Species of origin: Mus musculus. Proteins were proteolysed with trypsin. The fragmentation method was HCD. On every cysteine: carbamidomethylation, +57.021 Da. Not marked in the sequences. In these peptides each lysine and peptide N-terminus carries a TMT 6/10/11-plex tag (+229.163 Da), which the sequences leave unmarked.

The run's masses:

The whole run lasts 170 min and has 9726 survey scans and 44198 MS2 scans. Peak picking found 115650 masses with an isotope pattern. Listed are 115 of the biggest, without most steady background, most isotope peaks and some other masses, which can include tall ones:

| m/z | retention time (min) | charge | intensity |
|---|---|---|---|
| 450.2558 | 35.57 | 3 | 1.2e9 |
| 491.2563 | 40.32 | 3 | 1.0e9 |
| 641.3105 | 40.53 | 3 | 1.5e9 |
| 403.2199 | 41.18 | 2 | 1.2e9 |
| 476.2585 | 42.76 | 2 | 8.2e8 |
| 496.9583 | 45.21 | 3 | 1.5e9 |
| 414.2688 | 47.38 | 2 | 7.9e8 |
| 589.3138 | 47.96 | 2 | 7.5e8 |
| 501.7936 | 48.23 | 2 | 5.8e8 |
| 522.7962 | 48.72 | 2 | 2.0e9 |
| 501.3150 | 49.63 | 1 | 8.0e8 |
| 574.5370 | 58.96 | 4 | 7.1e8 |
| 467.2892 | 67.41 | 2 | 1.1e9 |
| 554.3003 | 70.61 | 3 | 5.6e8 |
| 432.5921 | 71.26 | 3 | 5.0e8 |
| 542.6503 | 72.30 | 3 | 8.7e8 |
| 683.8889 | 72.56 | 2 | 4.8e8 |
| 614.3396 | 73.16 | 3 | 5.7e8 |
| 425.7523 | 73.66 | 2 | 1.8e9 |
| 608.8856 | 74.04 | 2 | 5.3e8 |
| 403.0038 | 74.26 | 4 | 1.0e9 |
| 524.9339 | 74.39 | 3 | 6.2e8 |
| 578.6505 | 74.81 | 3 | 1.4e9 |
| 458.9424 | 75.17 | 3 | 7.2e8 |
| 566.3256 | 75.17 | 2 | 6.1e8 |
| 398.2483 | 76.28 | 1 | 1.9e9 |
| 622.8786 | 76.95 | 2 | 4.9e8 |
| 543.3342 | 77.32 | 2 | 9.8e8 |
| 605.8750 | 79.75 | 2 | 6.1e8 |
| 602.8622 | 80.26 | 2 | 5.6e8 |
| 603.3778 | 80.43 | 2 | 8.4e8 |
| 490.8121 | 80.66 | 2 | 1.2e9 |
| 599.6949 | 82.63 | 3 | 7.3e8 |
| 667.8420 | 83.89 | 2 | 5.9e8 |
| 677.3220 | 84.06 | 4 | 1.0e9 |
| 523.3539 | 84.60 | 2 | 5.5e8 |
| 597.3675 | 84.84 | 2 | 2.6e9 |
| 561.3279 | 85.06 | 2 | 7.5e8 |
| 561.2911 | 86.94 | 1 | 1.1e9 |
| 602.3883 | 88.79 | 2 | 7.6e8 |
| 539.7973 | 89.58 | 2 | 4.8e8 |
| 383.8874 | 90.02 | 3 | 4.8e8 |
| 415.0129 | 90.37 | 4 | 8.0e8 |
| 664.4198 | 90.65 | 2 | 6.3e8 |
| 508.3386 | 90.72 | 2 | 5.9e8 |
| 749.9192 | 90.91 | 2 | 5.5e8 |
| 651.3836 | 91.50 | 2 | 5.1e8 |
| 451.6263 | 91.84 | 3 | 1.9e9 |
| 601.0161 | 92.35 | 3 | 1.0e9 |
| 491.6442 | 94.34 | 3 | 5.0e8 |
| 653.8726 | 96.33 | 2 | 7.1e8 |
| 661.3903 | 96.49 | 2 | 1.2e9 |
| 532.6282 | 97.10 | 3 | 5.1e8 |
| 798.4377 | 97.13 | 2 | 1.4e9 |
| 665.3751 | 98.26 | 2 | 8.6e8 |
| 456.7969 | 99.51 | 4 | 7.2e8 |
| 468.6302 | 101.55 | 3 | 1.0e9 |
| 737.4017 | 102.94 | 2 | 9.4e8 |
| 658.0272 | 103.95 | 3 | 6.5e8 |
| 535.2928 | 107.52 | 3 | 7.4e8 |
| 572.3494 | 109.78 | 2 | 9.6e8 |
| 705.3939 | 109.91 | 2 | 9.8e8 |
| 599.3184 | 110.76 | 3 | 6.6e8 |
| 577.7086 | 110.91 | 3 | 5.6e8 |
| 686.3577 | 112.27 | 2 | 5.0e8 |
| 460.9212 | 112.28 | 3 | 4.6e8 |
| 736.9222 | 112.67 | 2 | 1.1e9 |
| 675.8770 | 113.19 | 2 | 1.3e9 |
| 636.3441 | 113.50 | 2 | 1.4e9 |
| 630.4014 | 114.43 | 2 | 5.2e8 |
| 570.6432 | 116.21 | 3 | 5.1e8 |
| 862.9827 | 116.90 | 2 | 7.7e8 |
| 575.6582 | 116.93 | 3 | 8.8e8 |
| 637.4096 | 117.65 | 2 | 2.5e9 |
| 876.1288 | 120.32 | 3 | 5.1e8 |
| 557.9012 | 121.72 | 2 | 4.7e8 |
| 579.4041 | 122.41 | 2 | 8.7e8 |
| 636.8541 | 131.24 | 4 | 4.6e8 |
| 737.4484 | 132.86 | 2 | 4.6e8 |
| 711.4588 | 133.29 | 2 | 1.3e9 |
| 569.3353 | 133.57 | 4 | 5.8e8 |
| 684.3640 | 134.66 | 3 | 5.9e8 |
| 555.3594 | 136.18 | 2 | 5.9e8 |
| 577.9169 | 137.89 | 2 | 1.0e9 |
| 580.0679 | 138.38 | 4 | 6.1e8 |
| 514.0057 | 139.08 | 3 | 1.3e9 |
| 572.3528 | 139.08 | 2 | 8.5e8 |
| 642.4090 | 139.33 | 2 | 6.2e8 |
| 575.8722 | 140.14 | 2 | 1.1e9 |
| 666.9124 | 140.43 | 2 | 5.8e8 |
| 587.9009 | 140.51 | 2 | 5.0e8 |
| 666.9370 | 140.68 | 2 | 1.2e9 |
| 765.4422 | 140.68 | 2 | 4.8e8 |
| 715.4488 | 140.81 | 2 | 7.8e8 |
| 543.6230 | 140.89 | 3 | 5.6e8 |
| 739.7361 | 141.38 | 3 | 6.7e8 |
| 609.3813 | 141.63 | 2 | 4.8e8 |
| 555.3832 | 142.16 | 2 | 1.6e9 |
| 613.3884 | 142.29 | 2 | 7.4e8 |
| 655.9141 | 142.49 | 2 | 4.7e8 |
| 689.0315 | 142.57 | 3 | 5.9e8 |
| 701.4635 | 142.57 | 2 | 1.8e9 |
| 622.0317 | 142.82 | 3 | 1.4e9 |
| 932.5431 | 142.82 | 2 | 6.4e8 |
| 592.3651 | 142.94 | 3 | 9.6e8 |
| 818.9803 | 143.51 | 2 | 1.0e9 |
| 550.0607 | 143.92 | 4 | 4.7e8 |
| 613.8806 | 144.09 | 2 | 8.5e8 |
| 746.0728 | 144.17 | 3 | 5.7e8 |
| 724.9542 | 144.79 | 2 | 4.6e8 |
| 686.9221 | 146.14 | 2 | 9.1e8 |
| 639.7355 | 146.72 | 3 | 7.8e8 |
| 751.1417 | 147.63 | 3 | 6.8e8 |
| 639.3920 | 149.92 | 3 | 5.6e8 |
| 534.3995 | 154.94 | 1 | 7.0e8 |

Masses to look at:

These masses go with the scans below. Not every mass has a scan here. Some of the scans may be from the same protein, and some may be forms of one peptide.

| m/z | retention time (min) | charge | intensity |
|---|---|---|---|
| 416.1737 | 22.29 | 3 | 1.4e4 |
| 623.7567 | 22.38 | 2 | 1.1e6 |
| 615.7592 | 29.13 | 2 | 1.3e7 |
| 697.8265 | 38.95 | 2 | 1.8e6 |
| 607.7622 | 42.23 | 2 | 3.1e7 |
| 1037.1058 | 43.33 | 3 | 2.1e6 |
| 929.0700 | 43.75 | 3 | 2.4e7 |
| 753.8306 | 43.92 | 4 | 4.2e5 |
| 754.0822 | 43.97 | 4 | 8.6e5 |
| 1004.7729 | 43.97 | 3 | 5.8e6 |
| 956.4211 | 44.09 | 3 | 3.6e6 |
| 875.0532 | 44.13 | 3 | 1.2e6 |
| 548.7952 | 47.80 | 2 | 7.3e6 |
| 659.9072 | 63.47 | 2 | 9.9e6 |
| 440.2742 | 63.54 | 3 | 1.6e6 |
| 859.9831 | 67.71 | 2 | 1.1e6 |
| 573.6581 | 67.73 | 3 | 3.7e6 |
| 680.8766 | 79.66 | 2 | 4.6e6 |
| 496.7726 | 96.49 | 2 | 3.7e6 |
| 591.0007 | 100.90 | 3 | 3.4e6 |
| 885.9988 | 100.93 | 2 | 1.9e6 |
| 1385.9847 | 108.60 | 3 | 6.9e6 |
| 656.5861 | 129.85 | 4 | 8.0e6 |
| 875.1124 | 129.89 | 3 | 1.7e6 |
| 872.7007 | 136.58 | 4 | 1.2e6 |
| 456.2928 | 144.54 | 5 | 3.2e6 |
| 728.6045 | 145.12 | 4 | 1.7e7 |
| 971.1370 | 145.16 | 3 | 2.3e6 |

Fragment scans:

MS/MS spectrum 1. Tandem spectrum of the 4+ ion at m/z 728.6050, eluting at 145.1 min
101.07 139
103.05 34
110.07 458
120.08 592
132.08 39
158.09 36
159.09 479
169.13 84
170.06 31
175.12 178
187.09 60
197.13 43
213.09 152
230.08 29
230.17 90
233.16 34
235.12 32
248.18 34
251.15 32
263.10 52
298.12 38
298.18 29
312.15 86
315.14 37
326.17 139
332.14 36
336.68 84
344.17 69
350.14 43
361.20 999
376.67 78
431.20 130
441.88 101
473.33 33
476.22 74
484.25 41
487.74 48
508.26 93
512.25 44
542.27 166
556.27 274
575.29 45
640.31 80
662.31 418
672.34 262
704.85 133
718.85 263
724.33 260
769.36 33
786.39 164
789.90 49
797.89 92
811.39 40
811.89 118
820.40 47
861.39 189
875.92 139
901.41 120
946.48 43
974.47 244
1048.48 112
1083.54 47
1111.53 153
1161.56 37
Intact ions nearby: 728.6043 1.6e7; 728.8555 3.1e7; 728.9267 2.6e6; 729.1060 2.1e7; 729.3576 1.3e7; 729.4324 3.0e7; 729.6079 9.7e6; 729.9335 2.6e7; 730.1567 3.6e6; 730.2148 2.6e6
Candidates, best first:
- YDTDHLHPDLWQIFDNPVDWR: 0.99
Fragment matches: {"101.07": "imm(Q)", "110.07": "imm(H)", "120.08": "imm(F)", "158.09": "y1-17", "159.09": "imm(W)", "169.13": "internal PV-28", "175.12": "y1", "197.13": "internal PV", "213.09": "internal PD", "230.08": "internal DN", "230.17": "tag ion", "235.12": "internal HP", "251.15": "internal HL", "263.10": "internal FD", "312.15": "internal PVD", "315.14": "internal WQ", "326.17": "internal PDL", "336.68": "y5^2+", "344.17": "y2-17", "350.14": "internal HPD", "361.20": "y2", "431.20": "b5^2+", "441.88": "b9^3+", "476.22": "y3", "487.74": "b6^2+", "508.26": "b2", "512.25": "internal PDLW", "556.27": "b7^2+", "575.29": "y4", "640.31": "internal PDLWQ", "662.31": "b9^2+", "672.34": "y5", "718.85": "b10^2+", "724.33": "b4", "769.36": "y6-17", "786.39": "y6", "811.89": "b11^2+", "861.39": "b5", "875.92": "b12^2+", "901.41": "y7", "946.48": "a6", "974.47": "b6", "1048.48": "y8", "1083.54": "a7", "1111.53": "b7", "1161.56": "y9"}

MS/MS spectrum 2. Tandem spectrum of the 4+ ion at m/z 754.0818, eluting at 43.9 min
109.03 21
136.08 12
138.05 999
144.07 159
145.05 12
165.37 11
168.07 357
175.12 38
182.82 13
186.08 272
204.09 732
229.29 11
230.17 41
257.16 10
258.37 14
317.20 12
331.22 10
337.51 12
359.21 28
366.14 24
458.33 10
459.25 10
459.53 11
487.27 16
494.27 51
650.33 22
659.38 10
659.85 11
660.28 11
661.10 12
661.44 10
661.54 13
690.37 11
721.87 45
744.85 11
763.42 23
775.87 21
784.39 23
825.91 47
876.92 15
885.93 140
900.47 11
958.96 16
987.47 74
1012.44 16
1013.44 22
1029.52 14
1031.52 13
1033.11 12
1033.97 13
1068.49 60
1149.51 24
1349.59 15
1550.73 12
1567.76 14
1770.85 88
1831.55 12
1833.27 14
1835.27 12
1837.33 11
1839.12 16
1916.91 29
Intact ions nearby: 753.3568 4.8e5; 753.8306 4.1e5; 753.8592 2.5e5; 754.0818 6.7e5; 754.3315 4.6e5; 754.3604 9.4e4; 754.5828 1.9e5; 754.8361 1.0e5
Candidates, best first:
- EQYIHEN(HexNAc4Hex3Fuc1)YSR at M+1: 0.90
Fragment matches: {"136.08": "imm(Y)", "138.05": "HexNAc fragment", "144.07": "HexNAc fragment", "168.07": "HexNAc-2H2O", "175.12": "y1", "186.08": "HexNAc-H2O", "204.09": "HexNAc", "230.17": "tag ion", "331.22": "a1", "359.21": "b1", "366.14": "HexHexNAc", "487.27": "b2", "650.33": "b3", "763.42": "b4", "784.39": "Y0^2+", "885.93": "Y1^2+", "900.47": "b5", "958.96": "Y1+Fuc^2+", "987.47": "Y2^2+", "1029.52": "b6", "1068.49": "Y3^2+", "1149.51": "Y4^2+", "1567.76": "Y0", "1770.85": "Y1", "1916.91": "Y1+Fuc"}

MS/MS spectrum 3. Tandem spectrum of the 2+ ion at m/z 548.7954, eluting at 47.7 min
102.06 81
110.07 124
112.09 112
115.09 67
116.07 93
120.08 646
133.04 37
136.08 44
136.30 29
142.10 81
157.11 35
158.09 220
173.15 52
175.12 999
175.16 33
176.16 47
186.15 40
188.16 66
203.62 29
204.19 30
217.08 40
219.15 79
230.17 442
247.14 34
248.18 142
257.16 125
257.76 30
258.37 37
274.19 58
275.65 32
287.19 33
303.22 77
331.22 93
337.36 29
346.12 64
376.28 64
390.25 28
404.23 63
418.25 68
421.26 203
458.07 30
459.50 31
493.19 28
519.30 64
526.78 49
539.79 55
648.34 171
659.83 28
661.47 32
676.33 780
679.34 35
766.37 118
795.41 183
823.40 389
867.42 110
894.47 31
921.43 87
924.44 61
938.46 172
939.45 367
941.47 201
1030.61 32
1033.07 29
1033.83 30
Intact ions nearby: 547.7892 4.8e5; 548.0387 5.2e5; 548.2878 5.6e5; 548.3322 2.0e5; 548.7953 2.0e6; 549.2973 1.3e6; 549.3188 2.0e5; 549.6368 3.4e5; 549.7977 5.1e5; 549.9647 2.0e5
Candidates, best first:
- TSEEFVR: 0.99
Fragment matches: {"102.06": "imm(E)", "112.09": "imm(R-17)", "120.08": "imm(F)", "157.11": "y1-18", "158.09": "y1-17", "175.12": "y1", "217.08": "internal SE", "219.15": "internal FV-28", "230.17": "tag ion", "247.14": "internal FV", "257.16": "y2-17", "274.19": "y2", "275.65": "y4^2+", "303.22": "a1", "331.22": "b1", "346.12": "internal SEE", "390.25": "a2", "404.23": "y3-17", "418.25": "b2", "421.26": "y3", "493.19": "internal SEEF", "519.30": "a3", "539.79": "precursor-18^2+", "648.34": "a4", "676.33": "b4", "679.34": "y5", "766.37": "y6", "795.41": "a5", "823.40": "b5"}

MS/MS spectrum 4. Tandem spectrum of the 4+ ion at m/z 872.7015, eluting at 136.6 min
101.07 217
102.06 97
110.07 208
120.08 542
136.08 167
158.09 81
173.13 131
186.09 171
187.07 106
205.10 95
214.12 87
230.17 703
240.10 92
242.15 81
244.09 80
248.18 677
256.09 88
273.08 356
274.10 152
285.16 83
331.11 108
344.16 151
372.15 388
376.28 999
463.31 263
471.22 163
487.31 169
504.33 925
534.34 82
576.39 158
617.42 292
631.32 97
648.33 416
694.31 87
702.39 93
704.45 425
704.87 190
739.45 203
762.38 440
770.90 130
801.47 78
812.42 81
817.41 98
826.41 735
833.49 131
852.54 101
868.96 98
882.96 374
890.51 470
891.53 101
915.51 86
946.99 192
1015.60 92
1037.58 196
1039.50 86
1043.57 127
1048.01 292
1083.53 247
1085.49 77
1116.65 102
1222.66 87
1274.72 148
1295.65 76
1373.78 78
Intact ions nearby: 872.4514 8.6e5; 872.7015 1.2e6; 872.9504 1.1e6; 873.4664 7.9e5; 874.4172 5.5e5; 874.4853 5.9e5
Candidates, best first:
- SGLSQVNQHDIDQLQSDAVNAFGESLQK at M+1: 0.99
Fragment matches: {"101.07": "imm(Q)", "102.06": "imm(E)", "110.07": "imm(H)", "120.08": "imm(F)", "158.09": "internal NA-28", "186.09": "internal NA", "187.07": "internal DA", "205.10": "internal FG", "214.12": "internal VN", "230.17": "tag ion", "242.15": "internal QL", "244.09": "internal DQ", "256.09": "internal SDA-18", "274.10": "internal SDA", "285.16": "internal AVN", "376.28": "y1", "487.31": "b3", "504.33": "y2", "617.42": "y3", "648.33": "b10^2+", "702.39": "b5", "704.45": "y4", "704.87": "b11^2+", "762.38": "b12^2+", "801.47": "b6", "817.41": "b13-18^2+", "826.41": "b13^2+", "833.49": "y5", "882.96": "b14^2+", "890.51": "y6", "915.51": "b7", "946.99": "b15^2+", "1037.58": "y7", "1039.50": "b17-17^2+", "1043.57": "b8", "1048.01": "b17^2+", "1083.53": "b18^2+", "1222.66": "y9", "1295.65": "b10"}

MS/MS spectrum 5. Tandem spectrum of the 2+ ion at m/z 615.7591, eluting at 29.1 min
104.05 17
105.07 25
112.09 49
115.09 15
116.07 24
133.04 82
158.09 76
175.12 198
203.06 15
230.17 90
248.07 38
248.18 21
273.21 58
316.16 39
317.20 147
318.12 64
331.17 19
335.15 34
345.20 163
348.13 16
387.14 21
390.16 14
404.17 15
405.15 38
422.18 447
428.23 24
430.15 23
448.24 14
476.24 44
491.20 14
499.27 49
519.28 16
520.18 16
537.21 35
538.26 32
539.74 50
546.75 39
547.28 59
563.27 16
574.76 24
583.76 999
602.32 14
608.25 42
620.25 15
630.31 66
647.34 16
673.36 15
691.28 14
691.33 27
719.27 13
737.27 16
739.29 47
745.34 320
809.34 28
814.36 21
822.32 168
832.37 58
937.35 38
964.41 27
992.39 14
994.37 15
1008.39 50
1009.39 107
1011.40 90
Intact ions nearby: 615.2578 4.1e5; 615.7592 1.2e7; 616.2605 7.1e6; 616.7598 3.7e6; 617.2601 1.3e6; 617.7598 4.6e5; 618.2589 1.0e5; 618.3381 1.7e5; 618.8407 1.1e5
Candidates, best first:
- DMAM(ox)DSCR: 0.70
- DM(ox)AMDSCR: 0.30
Positional isomers that this scan does not fully resolve.
Fragment matches, taking the likeliest candidate: {"104.05": "imm(M)", "112.09": "imm(R-17)", "133.04": "imm(C(cam))", "158.09": "y1-17", "175.12": "y1", "230.17": "tag ion", "317.20": "a1", "318.12": "y2-17", "335.15": "y2", "345.20": "b1", "404.17": "y3-18", "405.15": "y3-17", "422.18": "y3", "448.24": "a2", "476.24": "b2", "519.28": "a3", "520.18": "y4-17", "537.21": "y4", "547.28": "b3", "583.76": "precursor-64^2+", "620.25": "y5-64", "630.31": "b4-64", "737.27": "y6-18", "745.34": "b5-64", "809.34": "b5", "822.32": "y7-64", "832.37": "b6-64"}

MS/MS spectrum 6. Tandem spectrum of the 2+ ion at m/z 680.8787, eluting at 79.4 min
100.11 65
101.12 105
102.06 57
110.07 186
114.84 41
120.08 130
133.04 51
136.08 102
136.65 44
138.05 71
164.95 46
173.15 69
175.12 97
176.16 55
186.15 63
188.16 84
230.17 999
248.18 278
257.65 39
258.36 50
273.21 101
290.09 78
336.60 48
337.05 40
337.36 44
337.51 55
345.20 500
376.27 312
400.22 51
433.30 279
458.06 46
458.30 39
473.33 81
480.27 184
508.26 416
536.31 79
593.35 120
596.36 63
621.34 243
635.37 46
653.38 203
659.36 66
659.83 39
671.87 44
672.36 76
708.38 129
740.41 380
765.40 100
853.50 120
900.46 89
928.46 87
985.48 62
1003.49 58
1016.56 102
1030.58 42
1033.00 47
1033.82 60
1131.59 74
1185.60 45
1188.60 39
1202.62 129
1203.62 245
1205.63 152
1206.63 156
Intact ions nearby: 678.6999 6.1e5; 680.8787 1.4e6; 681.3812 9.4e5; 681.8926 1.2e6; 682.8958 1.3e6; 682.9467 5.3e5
Candidates, best first:
- DYISGYGK: 0.99
Fragment matches: {"136.08": "imm(Y)", "230.17": "tag ion", "345.20": "b1", "376.27": "y1", "433.30": "y2", "480.27": "a2", "508.26": "b2", "593.35": "a3", "596.36": "y3", "621.34": "b3", "635.37": "y4-18", "653.38": "y4", "671.87": "precursor-18^2+", "672.36": "precursor-17^2+", "708.38": "b4", "740.41": "y5", "765.40": "b5", "853.50": "y6", "900.46": "a6", "928.46": "b6", "985.48": "b7", "1016.56": "y7"}

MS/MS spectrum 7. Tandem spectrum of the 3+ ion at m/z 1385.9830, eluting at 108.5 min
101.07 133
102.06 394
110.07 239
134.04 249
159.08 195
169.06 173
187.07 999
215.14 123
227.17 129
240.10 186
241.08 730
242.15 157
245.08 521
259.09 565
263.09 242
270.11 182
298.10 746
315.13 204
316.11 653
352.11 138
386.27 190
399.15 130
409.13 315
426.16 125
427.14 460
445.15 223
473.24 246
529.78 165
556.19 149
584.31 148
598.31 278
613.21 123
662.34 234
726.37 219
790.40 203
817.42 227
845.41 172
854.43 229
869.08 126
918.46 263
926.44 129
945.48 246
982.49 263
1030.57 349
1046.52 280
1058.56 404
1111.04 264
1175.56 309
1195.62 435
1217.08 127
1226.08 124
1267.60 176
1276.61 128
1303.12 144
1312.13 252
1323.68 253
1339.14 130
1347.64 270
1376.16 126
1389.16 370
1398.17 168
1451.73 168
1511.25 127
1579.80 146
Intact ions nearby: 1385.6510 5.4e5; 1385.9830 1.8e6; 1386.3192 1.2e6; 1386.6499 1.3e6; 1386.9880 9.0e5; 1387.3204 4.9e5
Candidates, best first:
- RAACEQLHQQQQQQQEETTAATLLLQGEEEGEED at M+1: 0.98
Fragment matches: {"101.07": "imm(Q)", "102.06": "imm(E)", "110.07": "imm(H)", "134.04": "y1", "159.08": "internal GE-28", "169.06": "internal GE-18", "187.07": "internal GE", "215.14": "internal TL", "227.17": "internal LL", "241.08": "internal EE-18", "242.15": "internal QL", "245.08": "y2-18", "259.09": "internal EE", "263.09": "y2", "298.10": "internal GEE-18", "315.13": "internal QGE", "316.11": "internal GEE", "386.27": "b1", "445.15": "internal GEEE", "473.24": "b6^2+", "529.78": "b7^2+", "598.31": "b8^2+", "662.34": "b9^2+", "726.37": "b10^2+", "790.40": "b11^2+", "817.42": "b5", "854.43": "b12^2+", "918.46": "b13^2+", "945.48": "b6", "982.49": "b14^2+", "1030.57": "a7", "1046.52": "b15^2+", "1058.56": "b7", "1111.04": "b16^2+", "1175.56": "b17^2+", "1195.62": "b8", "1217.08": "b18-18^2+", "1226.08": "b18^2+", "1267.60": "b19-18^2+", "1276.61": "b19^2+", "1303.12": "b20-18^2+", "1312.13": "b20^2+", "1323.68": "b9", "1339.14": "b21-17^2+", "1347.64": "b21^2+", "1389.16": "b22-18^2+", "1398.17": "b22^2+", "1451.73": "b10", "1511.25": "b24^2+", "1579.80": "b11"}

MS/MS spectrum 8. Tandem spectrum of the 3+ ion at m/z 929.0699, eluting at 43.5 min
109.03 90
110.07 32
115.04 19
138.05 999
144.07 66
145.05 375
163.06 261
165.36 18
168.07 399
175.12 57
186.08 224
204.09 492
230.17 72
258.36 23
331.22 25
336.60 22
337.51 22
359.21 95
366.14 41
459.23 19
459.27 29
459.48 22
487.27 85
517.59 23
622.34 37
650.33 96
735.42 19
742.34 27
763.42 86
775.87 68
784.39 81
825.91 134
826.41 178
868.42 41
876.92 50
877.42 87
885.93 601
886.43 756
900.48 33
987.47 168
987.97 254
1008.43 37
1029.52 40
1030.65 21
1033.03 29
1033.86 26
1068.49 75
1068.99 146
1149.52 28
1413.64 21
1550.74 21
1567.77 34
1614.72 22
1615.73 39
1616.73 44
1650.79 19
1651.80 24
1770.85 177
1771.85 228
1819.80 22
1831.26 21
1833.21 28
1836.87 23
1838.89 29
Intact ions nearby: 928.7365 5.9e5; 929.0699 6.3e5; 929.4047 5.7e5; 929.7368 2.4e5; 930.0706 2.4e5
Candidates, best first:
- EQYIHEN(HexNAc2Hex5)YSR at M+1: 0.90
Fragment matches: {"110.07": "imm(H)", "138.05": "HexNAc fragment", "144.07": "HexNAc fragment", "168.07": "HexNAc-2H2O", "175.12": "y1", "186.08": "HexNAc-H2O", "204.09": "HexNAc", "230.17": "tag ion", "331.22": "a1", "359.21": "b1", "366.14": "HexHexNAc", "459.27": "a2", "487.27": "b2", "622.34": "a3", "650.33": "b3", "735.42": "a4", "763.42": "b4", "784.39": "Y0^2+", "885.93": "Y1^2+", "886.43": "Y1^2+ isotope", "900.48": "b5", "987.47": "Y2^2+", "987.97": "Y2^2+ isotope", "1029.52": "b6", "1068.49": "Y3^2+", "1068.99": "Y3^2+ isotope", "1149.52": "Y4^2+", "1567.77": "Y0", "1770.85": "Y1", "1771.85": "Y1 isotope"}

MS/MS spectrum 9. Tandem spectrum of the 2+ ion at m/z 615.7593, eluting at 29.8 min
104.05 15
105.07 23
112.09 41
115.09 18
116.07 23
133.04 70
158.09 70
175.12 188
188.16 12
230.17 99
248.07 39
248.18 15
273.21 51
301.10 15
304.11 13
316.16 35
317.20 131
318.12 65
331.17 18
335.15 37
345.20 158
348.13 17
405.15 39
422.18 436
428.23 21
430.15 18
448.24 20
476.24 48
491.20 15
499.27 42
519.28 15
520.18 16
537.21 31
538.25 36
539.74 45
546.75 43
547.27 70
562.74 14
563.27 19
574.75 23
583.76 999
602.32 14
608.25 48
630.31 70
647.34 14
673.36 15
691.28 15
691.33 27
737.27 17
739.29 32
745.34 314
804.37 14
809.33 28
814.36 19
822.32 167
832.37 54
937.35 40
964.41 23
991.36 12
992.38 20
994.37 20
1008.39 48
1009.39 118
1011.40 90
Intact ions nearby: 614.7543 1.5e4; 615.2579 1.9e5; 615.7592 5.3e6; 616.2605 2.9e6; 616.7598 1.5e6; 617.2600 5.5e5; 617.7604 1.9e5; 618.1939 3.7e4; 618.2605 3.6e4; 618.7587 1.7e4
Candidates, best first:
- DMAM(ox)DSCR: 0.90
- DM(ox)AMDSCR: 0.10
Positional isomers that this scan does not fully resolve.
Fragment matches, taking the likeliest candidate: {"104.05": "imm(M)", "112.09": "imm(R-17)", "133.04": "imm(C(cam))", "158.09": "y1-17", "175.12": "y1", "230.17": "tag ion", "317.20": "a1", "318.12": "y2-17", "335.15": "y2", "345.20": "b1", "405.15": "y3-17", "422.18": "y3", "448.24": "a2", "476.24": "b2", "519.28": "a3", "520.18": "y4-17", "537.21": "y4", "547.27": "b3", "583.76": "precursor-64^2+", "630.31": "b4-64", "737.27": "y6-18", "745.34": "b5-64", "809.33": "b5", "822.32": "y7-64", "832.37": "b6-64"}

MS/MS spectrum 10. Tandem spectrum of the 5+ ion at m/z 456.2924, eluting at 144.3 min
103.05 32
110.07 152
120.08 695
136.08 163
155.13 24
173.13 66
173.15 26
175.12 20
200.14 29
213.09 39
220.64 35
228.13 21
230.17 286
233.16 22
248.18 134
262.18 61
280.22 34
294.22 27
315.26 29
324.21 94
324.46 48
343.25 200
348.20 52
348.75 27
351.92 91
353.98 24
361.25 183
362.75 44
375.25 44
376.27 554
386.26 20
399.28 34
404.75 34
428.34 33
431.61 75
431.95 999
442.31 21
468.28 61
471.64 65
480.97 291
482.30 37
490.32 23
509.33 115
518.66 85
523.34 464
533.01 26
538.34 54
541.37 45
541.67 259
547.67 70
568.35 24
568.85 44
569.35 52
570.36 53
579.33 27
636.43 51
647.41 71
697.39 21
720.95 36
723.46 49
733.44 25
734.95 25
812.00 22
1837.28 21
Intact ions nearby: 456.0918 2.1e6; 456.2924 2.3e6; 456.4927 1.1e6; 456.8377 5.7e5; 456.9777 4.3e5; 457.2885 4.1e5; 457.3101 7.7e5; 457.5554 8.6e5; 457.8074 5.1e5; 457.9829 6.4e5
Candidates, best first:
- KHKPDFISLFK at M+1: 0.99
Fragment matches: {"110.07": "imm(H)", "120.08": "imm(F)", "213.09": "internal PD", "230.17": "tag ion", "262.18": "y2^2+", "294.22": "b1^2+", "361.25": "b3^3+", "362.75": "b2^2+", "376.27": "y1", "431.95": "b5^3+", "480.97": "b6^3+", "518.66": "b7^3+", "523.34": "y2", "541.37": "b3^2+", "547.67": "b8^3+", "636.43": "y3", "647.41": "b5^2+", "720.95": "b6^2+", "723.46": "y4", "812.00": "b8-18^2+"}

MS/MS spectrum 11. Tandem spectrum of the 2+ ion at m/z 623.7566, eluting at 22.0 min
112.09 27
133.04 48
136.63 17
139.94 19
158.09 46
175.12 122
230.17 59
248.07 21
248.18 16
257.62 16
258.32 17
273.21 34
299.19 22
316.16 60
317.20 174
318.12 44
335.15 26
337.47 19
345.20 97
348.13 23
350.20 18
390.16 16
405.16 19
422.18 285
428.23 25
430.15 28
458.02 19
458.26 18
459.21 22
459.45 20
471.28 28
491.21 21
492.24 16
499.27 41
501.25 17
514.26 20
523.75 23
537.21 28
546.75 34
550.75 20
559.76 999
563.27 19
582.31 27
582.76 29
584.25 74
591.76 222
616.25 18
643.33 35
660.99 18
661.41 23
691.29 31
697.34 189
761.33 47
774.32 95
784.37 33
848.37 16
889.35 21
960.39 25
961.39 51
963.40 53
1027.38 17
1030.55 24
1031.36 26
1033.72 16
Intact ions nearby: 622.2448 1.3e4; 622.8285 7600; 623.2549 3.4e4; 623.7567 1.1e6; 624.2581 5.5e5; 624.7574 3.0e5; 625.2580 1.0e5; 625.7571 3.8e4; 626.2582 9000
Against scan 9, this peptide measures about 15.99 Da heavier. The peaks in common include that scan's b1, y1, y2, y3 and y4. Moved by the same mass: scan 9's b2 to 492.24, b3 to 563.27.
Candidates, best first:
- DM(ox)AM(ox)DSCR: 0.99
Fragment matches: {"112.09": "imm(R-17)", "133.04": "imm(C(cam))", "158.09": "y1-17", "175.12": "y1", "230.17": "tag ion", "317.20": "a1", "318.12": "y2-17", "335.15": "y2", "345.20": "b1", "405.16": "y3-17", "422.18": "y3", "428.23": "b2-64", "492.24": "b2", "499.27": "b3-64", "537.21": "y4", "563.27": "b3", "591.76": "precursor-64^2+", "691.29": "y6-64", "761.33": "b5-64", "848.37": "b6-64"}

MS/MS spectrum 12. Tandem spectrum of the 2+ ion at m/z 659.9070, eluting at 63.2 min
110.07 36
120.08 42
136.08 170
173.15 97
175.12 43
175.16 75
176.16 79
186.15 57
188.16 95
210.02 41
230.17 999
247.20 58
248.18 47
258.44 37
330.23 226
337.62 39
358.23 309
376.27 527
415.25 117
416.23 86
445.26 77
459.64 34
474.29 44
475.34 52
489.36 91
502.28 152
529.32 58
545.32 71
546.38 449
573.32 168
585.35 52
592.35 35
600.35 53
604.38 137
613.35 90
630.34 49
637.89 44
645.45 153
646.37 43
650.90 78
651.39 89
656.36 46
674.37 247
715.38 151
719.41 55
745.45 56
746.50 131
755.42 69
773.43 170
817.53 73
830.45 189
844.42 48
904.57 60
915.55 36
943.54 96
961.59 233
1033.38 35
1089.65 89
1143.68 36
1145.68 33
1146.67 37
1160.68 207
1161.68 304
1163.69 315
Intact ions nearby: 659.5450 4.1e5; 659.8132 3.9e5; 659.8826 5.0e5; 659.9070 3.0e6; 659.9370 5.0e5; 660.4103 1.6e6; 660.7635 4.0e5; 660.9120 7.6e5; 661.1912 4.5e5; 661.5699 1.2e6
Candidates, best first:
- QGSATVGLK: 0.99
Fragment matches: {"230.17": "tag ion", "330.23": "a1", "358.23": "b1", "376.27": "y1", "415.25": "b2", "474.29": "a3", "489.36": "y2", "502.28": "b3", "545.32": "a4", "546.38": "y3", "573.32": "b4", "645.45": "y4", "646.37": "a5", "650.90": "precursor-18^2+", "651.39": "precursor-17^2+", "656.36": "b5-18", "674.37": "b5", "746.50": "y5", "755.42": "b6-18", "773.43": "b6", "817.53": "y6", "830.45": "b7", "904.57": "y7", "915.55": "a8", "943.54": "b8", "961.59": "y8"}

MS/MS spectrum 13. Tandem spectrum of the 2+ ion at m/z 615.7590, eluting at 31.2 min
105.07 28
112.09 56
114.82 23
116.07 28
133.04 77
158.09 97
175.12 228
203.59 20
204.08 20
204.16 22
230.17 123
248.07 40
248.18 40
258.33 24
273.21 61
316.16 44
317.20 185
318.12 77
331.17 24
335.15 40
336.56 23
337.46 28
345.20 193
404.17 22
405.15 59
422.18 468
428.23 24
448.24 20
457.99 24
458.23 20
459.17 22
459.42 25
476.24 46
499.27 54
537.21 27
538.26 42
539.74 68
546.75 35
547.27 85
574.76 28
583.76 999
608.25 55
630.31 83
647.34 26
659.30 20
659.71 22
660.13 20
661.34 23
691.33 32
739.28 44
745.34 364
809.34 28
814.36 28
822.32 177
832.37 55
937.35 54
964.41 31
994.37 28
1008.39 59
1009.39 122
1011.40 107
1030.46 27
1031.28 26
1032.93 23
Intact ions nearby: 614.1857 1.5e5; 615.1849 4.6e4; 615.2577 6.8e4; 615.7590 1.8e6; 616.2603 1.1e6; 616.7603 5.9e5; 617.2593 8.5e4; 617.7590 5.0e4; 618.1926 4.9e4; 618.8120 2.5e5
The same precursor as scan 9. Shared peaks include scan 9's b1, b2, b3, b5, y1, y2, y3 and y4.
Candidates, best first:
- DMAM(ox)DSCR: 0.95
Fragment matches: {"112.09": "imm(R-17)", "133.04": "imm(C(cam))", "158.09": "y1-17", "175.12": "y1", "230.17": "tag ion", "317.20": "a1", "318.12": "y2-17", "335.15": "y2", "345.20": "b1", "404.17": "y3-18", "405.15": "y3-17", "422.18": "y3", "448.24": "a2", "458.23": "b2-18", "476.24": "b2", "537.21": "y4", "547.27": "b3", "583.76": "precursor-64^2+", "630.31": "b4-64", "745.34": "b5-64", "809.34": "b5", "822.32": "y7-64", "832.37": "b6-64"}

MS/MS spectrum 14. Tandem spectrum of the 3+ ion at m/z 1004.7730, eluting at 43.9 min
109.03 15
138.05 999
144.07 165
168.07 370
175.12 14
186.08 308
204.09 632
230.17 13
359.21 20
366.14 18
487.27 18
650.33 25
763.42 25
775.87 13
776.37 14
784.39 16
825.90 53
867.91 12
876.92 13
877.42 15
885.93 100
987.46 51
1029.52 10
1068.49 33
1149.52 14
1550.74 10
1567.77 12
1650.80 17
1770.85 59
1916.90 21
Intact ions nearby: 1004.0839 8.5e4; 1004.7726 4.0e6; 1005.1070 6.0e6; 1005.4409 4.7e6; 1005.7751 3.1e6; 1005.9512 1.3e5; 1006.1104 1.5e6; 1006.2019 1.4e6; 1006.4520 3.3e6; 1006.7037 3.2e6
Candidates, best first:
- EQYIHEN(HexNAc4Hex3Fuc1)YSR: 0.90
Fragment matches: {"138.05": "HexNAc fragment", "144.07": "HexNAc fragment", "168.07": "HexNAc-2H2O", "175.12": "y1", "186.08": "HexNAc-H2O", "204.09": "HexNAc", "230.17": "tag ion", "359.21": "b1", "366.14": "HexHexNAc", "487.27": "b2", "650.33": "b3", "763.42": "b4", "784.39": "Y0^2+", "885.93": "Y1^2+", "987.46": "Y2^2+", "1029.52": "b6", "1068.49": "Y3^2+", "1149.52": "Y4^2+", "1567.77": "Y0", "1770.85": "Y1", "1916.90": "Y1+Fuc"}

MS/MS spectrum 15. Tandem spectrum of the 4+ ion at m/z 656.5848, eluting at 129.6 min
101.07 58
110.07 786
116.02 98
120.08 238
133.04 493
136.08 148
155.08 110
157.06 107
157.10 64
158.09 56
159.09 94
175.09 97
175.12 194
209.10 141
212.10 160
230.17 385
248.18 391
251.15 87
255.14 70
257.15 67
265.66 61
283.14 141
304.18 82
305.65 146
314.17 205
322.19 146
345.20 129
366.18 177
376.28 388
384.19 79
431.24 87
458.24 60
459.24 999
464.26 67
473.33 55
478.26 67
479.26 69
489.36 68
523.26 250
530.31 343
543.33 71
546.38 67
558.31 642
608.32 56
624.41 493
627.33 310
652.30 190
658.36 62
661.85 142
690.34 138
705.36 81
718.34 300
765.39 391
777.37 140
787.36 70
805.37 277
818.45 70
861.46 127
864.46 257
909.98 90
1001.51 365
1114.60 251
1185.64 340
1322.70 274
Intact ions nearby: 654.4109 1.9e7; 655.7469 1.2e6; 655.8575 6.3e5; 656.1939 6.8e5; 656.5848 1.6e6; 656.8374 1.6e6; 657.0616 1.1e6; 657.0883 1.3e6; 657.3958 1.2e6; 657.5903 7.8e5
Candidates, best first:
- DNVCSPGGATIHALHVLESGGFR: 0.99
Fragment matches: {"110.07": "imm(H)", "120.08": "imm(F)", "133.04": "imm(C(cam))", "155.08": "internal PG", "158.09": "y1-17", "175.12": "y1", "209.10": "internal HA", "212.10": "internal PGG", "230.17": "tag ion", "251.15": "internal IH", "283.14": "internal PGGA", "304.18": "y2-18", "322.19": "y2", "345.20": "b1", "384.19": "internal PGGAT", "431.24": "a2", "459.24": "b2", "479.26": "y13^3+", "523.26": "y5", "530.31": "a3", "558.31": "b3", "652.30": "y6", "661.85": "y12^2+", "690.34": "a4", "718.34": "b4", "765.39": "y7", "777.37": "a5", "787.36": "b5-18", "805.37": "b5", "861.46": "y17^2+", "864.46": "y8", "909.98": "y18^2+", "1001.51": "y9", "1114.60": "y10", "1185.64": "y11", "1322.70": "y12"}

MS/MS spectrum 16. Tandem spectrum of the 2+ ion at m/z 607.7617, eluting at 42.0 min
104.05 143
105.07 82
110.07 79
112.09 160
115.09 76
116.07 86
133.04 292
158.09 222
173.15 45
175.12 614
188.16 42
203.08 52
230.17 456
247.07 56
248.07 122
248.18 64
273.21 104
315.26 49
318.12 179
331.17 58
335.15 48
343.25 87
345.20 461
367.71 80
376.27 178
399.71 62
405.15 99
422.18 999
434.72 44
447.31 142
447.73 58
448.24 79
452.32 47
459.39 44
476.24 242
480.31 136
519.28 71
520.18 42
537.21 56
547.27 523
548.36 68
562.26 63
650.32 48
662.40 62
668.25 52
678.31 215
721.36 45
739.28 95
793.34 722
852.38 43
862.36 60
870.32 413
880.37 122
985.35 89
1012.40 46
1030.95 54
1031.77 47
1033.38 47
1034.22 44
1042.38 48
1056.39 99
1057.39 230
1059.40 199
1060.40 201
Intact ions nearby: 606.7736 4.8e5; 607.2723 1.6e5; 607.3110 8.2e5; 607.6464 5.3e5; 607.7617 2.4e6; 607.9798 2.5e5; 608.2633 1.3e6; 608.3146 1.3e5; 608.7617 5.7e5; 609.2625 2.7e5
Against scan 13, this peptide measures about 15.99 Da lighter. The peaks in common include that scan's b1, b2, b3, y1, y2, y3 and y4. Shifted by that mass: scan 13's b5 to 793.34.
Candidates, best first:
- DMAMDSCR: 0.99
Fragment matches: {"104.05": "imm(M)", "112.09": "imm(R-17)", "133.04": "imm(C(cam))", "158.09": "y1-17", "175.12": "y1", "203.08": "internal MA", "230.17": "tag ion", "247.07": "internal MD", "248.07": "internal SC", "318.12": "y2-17", "335.15": "y2", "345.20": "b1", "405.15": "y3-17", "422.18": "y3", "448.24": "a2", "476.24": "b2", "519.28": "a3", "520.18": "y4-17", "537.21": "y4", "547.27": "b3", "650.32": "a4", "668.25": "y5", "678.31": "b4", "739.28": "y6", "793.34": "b5", "852.38": "a6", "862.36": "b6-18", "870.32": "y7", "880.37": "b6"}

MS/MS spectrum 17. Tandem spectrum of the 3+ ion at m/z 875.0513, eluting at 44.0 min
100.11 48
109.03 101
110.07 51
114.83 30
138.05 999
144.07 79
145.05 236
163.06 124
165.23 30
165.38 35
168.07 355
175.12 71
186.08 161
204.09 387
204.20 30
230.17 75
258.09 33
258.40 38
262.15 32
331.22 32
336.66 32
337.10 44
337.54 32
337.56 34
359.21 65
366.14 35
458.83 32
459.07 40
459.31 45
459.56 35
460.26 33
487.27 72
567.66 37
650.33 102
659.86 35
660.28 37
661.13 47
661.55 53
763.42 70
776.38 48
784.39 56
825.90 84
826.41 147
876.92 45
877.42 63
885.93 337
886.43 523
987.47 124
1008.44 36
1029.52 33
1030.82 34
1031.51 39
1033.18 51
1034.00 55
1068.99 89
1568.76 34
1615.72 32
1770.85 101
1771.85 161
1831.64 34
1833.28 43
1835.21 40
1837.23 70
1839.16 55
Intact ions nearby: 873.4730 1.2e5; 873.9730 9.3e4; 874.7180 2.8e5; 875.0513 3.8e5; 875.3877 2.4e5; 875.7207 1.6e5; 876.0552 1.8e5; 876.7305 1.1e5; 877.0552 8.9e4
Candidates, best first:
- EQYIHEN(HexNAc2Hex4)YSR at M+1: 0.90
Fragment matches: {"110.07": "imm(H)", "138.05": "HexNAc fragment", "144.07": "HexNAc fragment", "168.07": "HexNAc-2H2O", "175.12": "y1", "186.08": "HexNAc-H2O", "204.09": "HexNAc", "230.17": "tag ion", "262.15": "y2", "331.22": "a1", "359.21": "b1", "366.14": "HexHexNAc", "487.27": "b2", "650.33": "b3", "763.42": "b4", "784.39": "Y0^2+", "885.93": "Y1^2+", "886.43": "Y1^2+ isotope", "987.47": "Y2^2+", "1029.52": "b6", "1770.85": "Y1", "1771.85": "Y1 isotope"}

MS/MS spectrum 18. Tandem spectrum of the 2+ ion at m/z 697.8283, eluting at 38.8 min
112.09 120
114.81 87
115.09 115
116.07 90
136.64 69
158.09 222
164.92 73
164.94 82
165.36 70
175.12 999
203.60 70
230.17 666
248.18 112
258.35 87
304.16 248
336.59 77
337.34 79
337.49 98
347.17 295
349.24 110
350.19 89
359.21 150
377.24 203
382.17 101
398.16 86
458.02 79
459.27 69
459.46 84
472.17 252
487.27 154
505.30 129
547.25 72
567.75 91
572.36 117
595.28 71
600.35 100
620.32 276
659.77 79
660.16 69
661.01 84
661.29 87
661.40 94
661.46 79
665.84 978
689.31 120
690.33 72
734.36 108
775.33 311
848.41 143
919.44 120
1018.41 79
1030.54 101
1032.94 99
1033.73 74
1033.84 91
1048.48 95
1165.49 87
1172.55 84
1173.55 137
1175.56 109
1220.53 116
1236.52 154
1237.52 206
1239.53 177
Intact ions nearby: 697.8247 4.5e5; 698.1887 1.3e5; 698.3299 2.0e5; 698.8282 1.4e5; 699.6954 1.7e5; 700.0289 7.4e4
Candidates, best first:
- FQDNNAEGDR: 0.99
Fragment matches: {"112.09": "imm(R-17)", "158.09": "y1-17", "175.12": "y1", "230.17": "tag ion", "347.17": "y3", "349.24": "a1", "377.24": "b1", "505.30": "b2", "547.25": "y5", "620.32": "b3", "661.29": "y6", "689.31": "precursor-17^2+", "734.36": "b4", "775.33": "y7", "848.41": "b5", "919.44": "b6", "1018.41": "y9", "1048.48": "b7", "1220.53": "b9"}

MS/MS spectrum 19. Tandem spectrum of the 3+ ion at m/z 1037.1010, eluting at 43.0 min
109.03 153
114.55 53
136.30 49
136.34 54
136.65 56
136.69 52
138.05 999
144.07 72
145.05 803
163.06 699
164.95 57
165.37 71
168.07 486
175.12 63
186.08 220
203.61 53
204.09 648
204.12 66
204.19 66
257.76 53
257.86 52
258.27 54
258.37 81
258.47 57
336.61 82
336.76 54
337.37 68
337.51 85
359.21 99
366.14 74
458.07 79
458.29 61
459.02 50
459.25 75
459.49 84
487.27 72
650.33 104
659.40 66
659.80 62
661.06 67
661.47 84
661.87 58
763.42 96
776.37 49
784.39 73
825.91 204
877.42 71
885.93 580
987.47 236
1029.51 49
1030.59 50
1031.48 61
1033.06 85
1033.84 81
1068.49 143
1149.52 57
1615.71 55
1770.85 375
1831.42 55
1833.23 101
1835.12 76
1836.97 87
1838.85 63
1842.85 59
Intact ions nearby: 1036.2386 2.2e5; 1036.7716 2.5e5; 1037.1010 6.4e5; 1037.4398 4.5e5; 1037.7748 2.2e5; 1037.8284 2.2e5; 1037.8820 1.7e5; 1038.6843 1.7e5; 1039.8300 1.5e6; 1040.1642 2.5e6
Candidates, best first:
- EQYIHEN(HexNAc2Hex7)YSR at M+1: 0.90
Fragment matches: {"138.05": "HexNAc fragment", "144.07": "HexNAc fragment", "168.07": "HexNAc-2H2O", "175.12": "y1", "186.08": "HexNAc-H2O", "204.09": "HexNAc", "359.21": "b1", "366.14": "HexHexNAc", "487.27": "b2", "650.33": "b3", "763.42": "b4", "784.39": "Y0^2+", "885.93": "Y1^2+", "987.47": "Y2^2+", "1029.51": "b6", "1068.49": "Y3^2+", "1149.52": "Y4^2+", "1770.85": "Y1"}

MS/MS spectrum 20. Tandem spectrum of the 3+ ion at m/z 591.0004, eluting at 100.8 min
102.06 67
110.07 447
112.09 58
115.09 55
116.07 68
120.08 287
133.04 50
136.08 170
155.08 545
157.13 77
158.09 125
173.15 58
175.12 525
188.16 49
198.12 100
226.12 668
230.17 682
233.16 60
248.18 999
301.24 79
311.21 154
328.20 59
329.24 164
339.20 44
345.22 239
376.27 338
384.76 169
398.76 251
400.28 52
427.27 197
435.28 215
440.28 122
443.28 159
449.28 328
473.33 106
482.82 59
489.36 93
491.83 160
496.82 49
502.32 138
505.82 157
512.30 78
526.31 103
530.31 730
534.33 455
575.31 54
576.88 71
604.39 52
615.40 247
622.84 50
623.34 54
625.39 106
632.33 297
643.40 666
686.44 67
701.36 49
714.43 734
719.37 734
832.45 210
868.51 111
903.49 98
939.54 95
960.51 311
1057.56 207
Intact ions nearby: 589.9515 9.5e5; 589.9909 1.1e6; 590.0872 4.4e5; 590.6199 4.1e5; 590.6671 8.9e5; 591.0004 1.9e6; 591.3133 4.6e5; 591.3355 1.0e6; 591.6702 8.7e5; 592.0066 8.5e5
Candidates, best first:
- VNSLAPGAISGTEGLR: 0.99
Fragment matches: {"102.06": "imm(E)", "112.09": "imm(R-17)", "155.08": "internal PG", "158.09": "y1-17", "175.12": "y1", "226.12": "internal APG", "230.17": "tag ion", "301.24": "a1", "328.20": "y3-17", "329.24": "b1", "339.20": "internal LAPG", "345.22": "y3", "443.28": "b2", "502.32": "a3", "512.30": "b3-18", "530.31": "b3", "575.31": "y5", "615.40": "a4", "625.39": "b4-18", "632.33": "y6", "643.40": "b4", "686.44": "a5", "701.36": "y7-18", "714.43": "b5", "719.37": "y7", "832.45": "y8", "868.51": "b7", "903.49": "y9", "939.54": "b8", "960.51": "y10", "1057.56": "y11"}

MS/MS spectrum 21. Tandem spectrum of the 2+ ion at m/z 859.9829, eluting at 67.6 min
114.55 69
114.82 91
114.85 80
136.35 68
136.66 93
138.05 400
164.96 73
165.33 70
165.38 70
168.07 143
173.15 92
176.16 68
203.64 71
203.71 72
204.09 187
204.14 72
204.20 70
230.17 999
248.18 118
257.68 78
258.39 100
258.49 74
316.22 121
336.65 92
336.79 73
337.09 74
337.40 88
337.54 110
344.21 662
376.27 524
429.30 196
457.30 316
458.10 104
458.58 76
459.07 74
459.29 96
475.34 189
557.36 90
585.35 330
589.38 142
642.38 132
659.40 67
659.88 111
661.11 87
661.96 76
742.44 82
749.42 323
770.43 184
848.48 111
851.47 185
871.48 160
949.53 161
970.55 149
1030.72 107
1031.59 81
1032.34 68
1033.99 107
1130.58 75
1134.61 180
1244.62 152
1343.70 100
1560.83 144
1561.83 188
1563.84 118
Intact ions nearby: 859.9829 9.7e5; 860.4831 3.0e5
Candidates, best first:
- NLQGQTVCNVK: 0.99
Fragment matches: {"230.17": "tag ion", "316.22": "a1", "344.21": "b1", "376.27": "y1", "429.30": "a2", "457.30": "b2", "475.34": "y2", "557.36": "a3", "585.35": "b3", "589.38": "y3", "642.38": "b4", "742.44": "a5", "749.42": "y4", "770.43": "b5", "848.48": "y5", "851.47": "precursor-17^2+", "871.48": "b6", "949.53": "y6", "970.55": "b7", "1130.58": "b8", "1134.61": "y8", "1244.62": "b9", "1343.70": "b10"}

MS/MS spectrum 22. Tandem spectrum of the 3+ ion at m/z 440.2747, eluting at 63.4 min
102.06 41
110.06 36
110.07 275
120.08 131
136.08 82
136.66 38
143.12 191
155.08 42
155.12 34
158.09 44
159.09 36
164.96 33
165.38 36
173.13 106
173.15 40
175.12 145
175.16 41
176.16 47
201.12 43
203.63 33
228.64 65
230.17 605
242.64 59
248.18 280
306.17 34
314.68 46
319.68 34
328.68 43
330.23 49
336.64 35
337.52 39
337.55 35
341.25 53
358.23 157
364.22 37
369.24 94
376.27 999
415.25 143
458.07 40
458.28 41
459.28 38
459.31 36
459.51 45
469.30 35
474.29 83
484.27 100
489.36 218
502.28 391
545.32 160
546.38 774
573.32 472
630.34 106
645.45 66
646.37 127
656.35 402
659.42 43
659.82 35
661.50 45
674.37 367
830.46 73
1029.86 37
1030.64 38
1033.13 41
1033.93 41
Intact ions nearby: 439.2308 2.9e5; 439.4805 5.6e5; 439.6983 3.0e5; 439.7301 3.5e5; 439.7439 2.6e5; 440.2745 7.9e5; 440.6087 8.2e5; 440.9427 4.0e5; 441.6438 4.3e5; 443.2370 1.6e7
Same neutral mass as scan 12, in a different charge state and at about the same time. The peaks in common include that scan's b3, b4, b5, b7, y1, y2, y3 and y4.
Candidates, best first:
- QGSATVGLK: 0.99
Fragment matches: {"173.13": "internal TV-28", "201.12": "internal TV", "230.17": "tag ion", "330.23": "a1", "358.23": "b1", "376.27": "y1", "415.25": "b2", "474.29": "a3", "484.27": "b3-18", "489.36": "y2", "502.28": "b3", "545.32": "a4", "546.38": "y3", "573.32": "b4", "645.45": "y4", "646.37": "a5", "656.35": "b5-18", "674.37": "b5", "830.46": "b7"}

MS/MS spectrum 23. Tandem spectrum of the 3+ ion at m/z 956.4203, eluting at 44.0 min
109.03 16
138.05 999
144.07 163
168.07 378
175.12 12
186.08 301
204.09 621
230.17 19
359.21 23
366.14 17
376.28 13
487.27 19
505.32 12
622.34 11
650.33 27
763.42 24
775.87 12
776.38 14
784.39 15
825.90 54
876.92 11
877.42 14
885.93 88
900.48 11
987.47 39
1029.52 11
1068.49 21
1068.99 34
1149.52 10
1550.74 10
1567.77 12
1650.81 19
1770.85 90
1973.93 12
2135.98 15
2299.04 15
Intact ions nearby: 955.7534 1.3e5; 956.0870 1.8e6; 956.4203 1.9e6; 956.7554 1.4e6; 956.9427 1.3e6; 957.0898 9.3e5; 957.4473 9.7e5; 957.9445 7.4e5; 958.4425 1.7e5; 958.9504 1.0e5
Candidates, best first:
- EQYIHEN(HexNAc4Hex3)YSR at M+1: 0.90
Fragment matches: {"138.05": "HexNAc fragment", "144.07": "HexNAc fragment", "168.07": "HexNAc-2H2O", "175.12": "y1", "186.08": "HexNAc-H2O", "204.09": "HexNAc", "230.17": "tag ion", "359.21": "b1", "366.14": "HexHexNAc", "487.27": "b2", "622.34": "a3", "650.33": "b3", "763.42": "b4", "784.39": "Y0^2+", "885.93": "Y1^2+", "900.48": "b5", "987.47": "Y2^2+", "1029.52": "b6", "1068.49": "Y3^2+", "1068.99": "Y3^2+ isotope", "1149.52": "Y4^2+", "1567.77": "Y0", "1770.85": "Y1", "1973.93": "Y2", "2135.98": "Y3"}

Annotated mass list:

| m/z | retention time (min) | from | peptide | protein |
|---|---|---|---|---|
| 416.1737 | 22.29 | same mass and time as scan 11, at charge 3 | DM(ox)AM(ox)DSCR | Plod3 |
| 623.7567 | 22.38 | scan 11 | DM(ox)AM(ox)DSCR | Plod3 |
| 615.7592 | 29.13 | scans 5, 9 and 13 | DMAM(ox)DSCR | Plod3 |
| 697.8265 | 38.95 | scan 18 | FQDNNAEGDR | Nup205 |
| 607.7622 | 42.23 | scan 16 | DMAMDSCR | Plod3 |
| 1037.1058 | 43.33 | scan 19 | EQYIHEN(HexNAc2Hex7)YSR at M+1 | Plod3 |
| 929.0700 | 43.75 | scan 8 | EQYIHEN(HexNAc2Hex5)YSR at M+1 | Plod3 |
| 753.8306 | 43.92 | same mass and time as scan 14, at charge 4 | EQYIHEN(HexNAc4Hex3Fuc1)YSR | Plod3 |
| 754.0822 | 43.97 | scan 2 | EQYIHEN(HexNAc4Hex3Fuc1)YSR at M+1 | Plod3 |
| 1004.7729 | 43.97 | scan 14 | EQYIHEN(HexNAc4Hex3Fuc1)YSR | Plod3 |
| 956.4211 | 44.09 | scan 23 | EQYIHEN(HexNAc4Hex3)YSR at M+1 | Plod3 |
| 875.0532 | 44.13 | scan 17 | EQYIHEN(HexNAc2Hex4)YSR at M+1 | Plod3 |
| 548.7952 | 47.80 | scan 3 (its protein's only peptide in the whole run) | TSEEFVR | Lrba (rests on one peptide) |
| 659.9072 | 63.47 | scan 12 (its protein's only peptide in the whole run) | QGSATVGLK | Psma1 (rests on one peptide) |
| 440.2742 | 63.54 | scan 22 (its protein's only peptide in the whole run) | QGSATVGLK | Psma1 (rests on one peptide) |
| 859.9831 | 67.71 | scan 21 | NLQGQTVCNVK | Nup205 |
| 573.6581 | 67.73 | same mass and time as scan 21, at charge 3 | NLQGQTVCNVK | Nup205 |
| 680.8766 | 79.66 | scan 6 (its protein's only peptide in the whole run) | DYISGYGK | Enpp3 (rests on one peptide) |
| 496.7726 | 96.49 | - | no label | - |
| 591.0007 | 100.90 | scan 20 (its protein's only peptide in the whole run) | VNSLAPGAISGTEGLR | Decr2 (rests on one peptide) |
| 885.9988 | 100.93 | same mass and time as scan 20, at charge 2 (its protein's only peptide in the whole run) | VNSLAPGAISGTEGLR | Decr2 (rests on one peptide) |
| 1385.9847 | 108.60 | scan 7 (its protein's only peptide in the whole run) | RAACEQLHQQQQQQQEETTAATLLLQGEEEGEED at M+1 | Pura (rests on one peptide) |
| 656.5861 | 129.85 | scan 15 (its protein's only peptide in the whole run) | DNVCSPGGATIHALHVLESGGFR | Pycr1 (rests on one peptide) |
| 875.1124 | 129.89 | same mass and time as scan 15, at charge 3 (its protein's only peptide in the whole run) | DNVCSPGGATIHALHVLESGGFR | Pycr1 (rests on one peptide) |
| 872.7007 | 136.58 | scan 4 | SGLSQVNQHDIDQLQSDAVNAFGESLQK at M+1 | Nup205 |
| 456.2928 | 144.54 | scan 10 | KHKPDFISLFK at M+1 | Nup205 |
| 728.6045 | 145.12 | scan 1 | YDTDHLHPDLWQIFDNPVDWR | Plod3 |
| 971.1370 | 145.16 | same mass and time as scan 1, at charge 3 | YDTDHLHPDLWQIFDNPVDWR | Plod3 |

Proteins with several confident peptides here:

- Scans 1, 2, 5, 8, 9, 11, 13, 14, 16, 17, 19 and 23: 3 peptides of Multifunctional procollagen lysine hydroxylase and glycosyltransferase LH3 (Plod3, Q9R0E1). These scans cover residues 376-383 and 524-554 of its 741 residues.
- Scans 4, 10, 18 and 21: 4 peptides of MKIAA0225 protein (Nup205, Q6ZQG1). These scans cover residues 104-114, 1279-1289, 1792-1801 and 2005-2032 of its 2067 residues.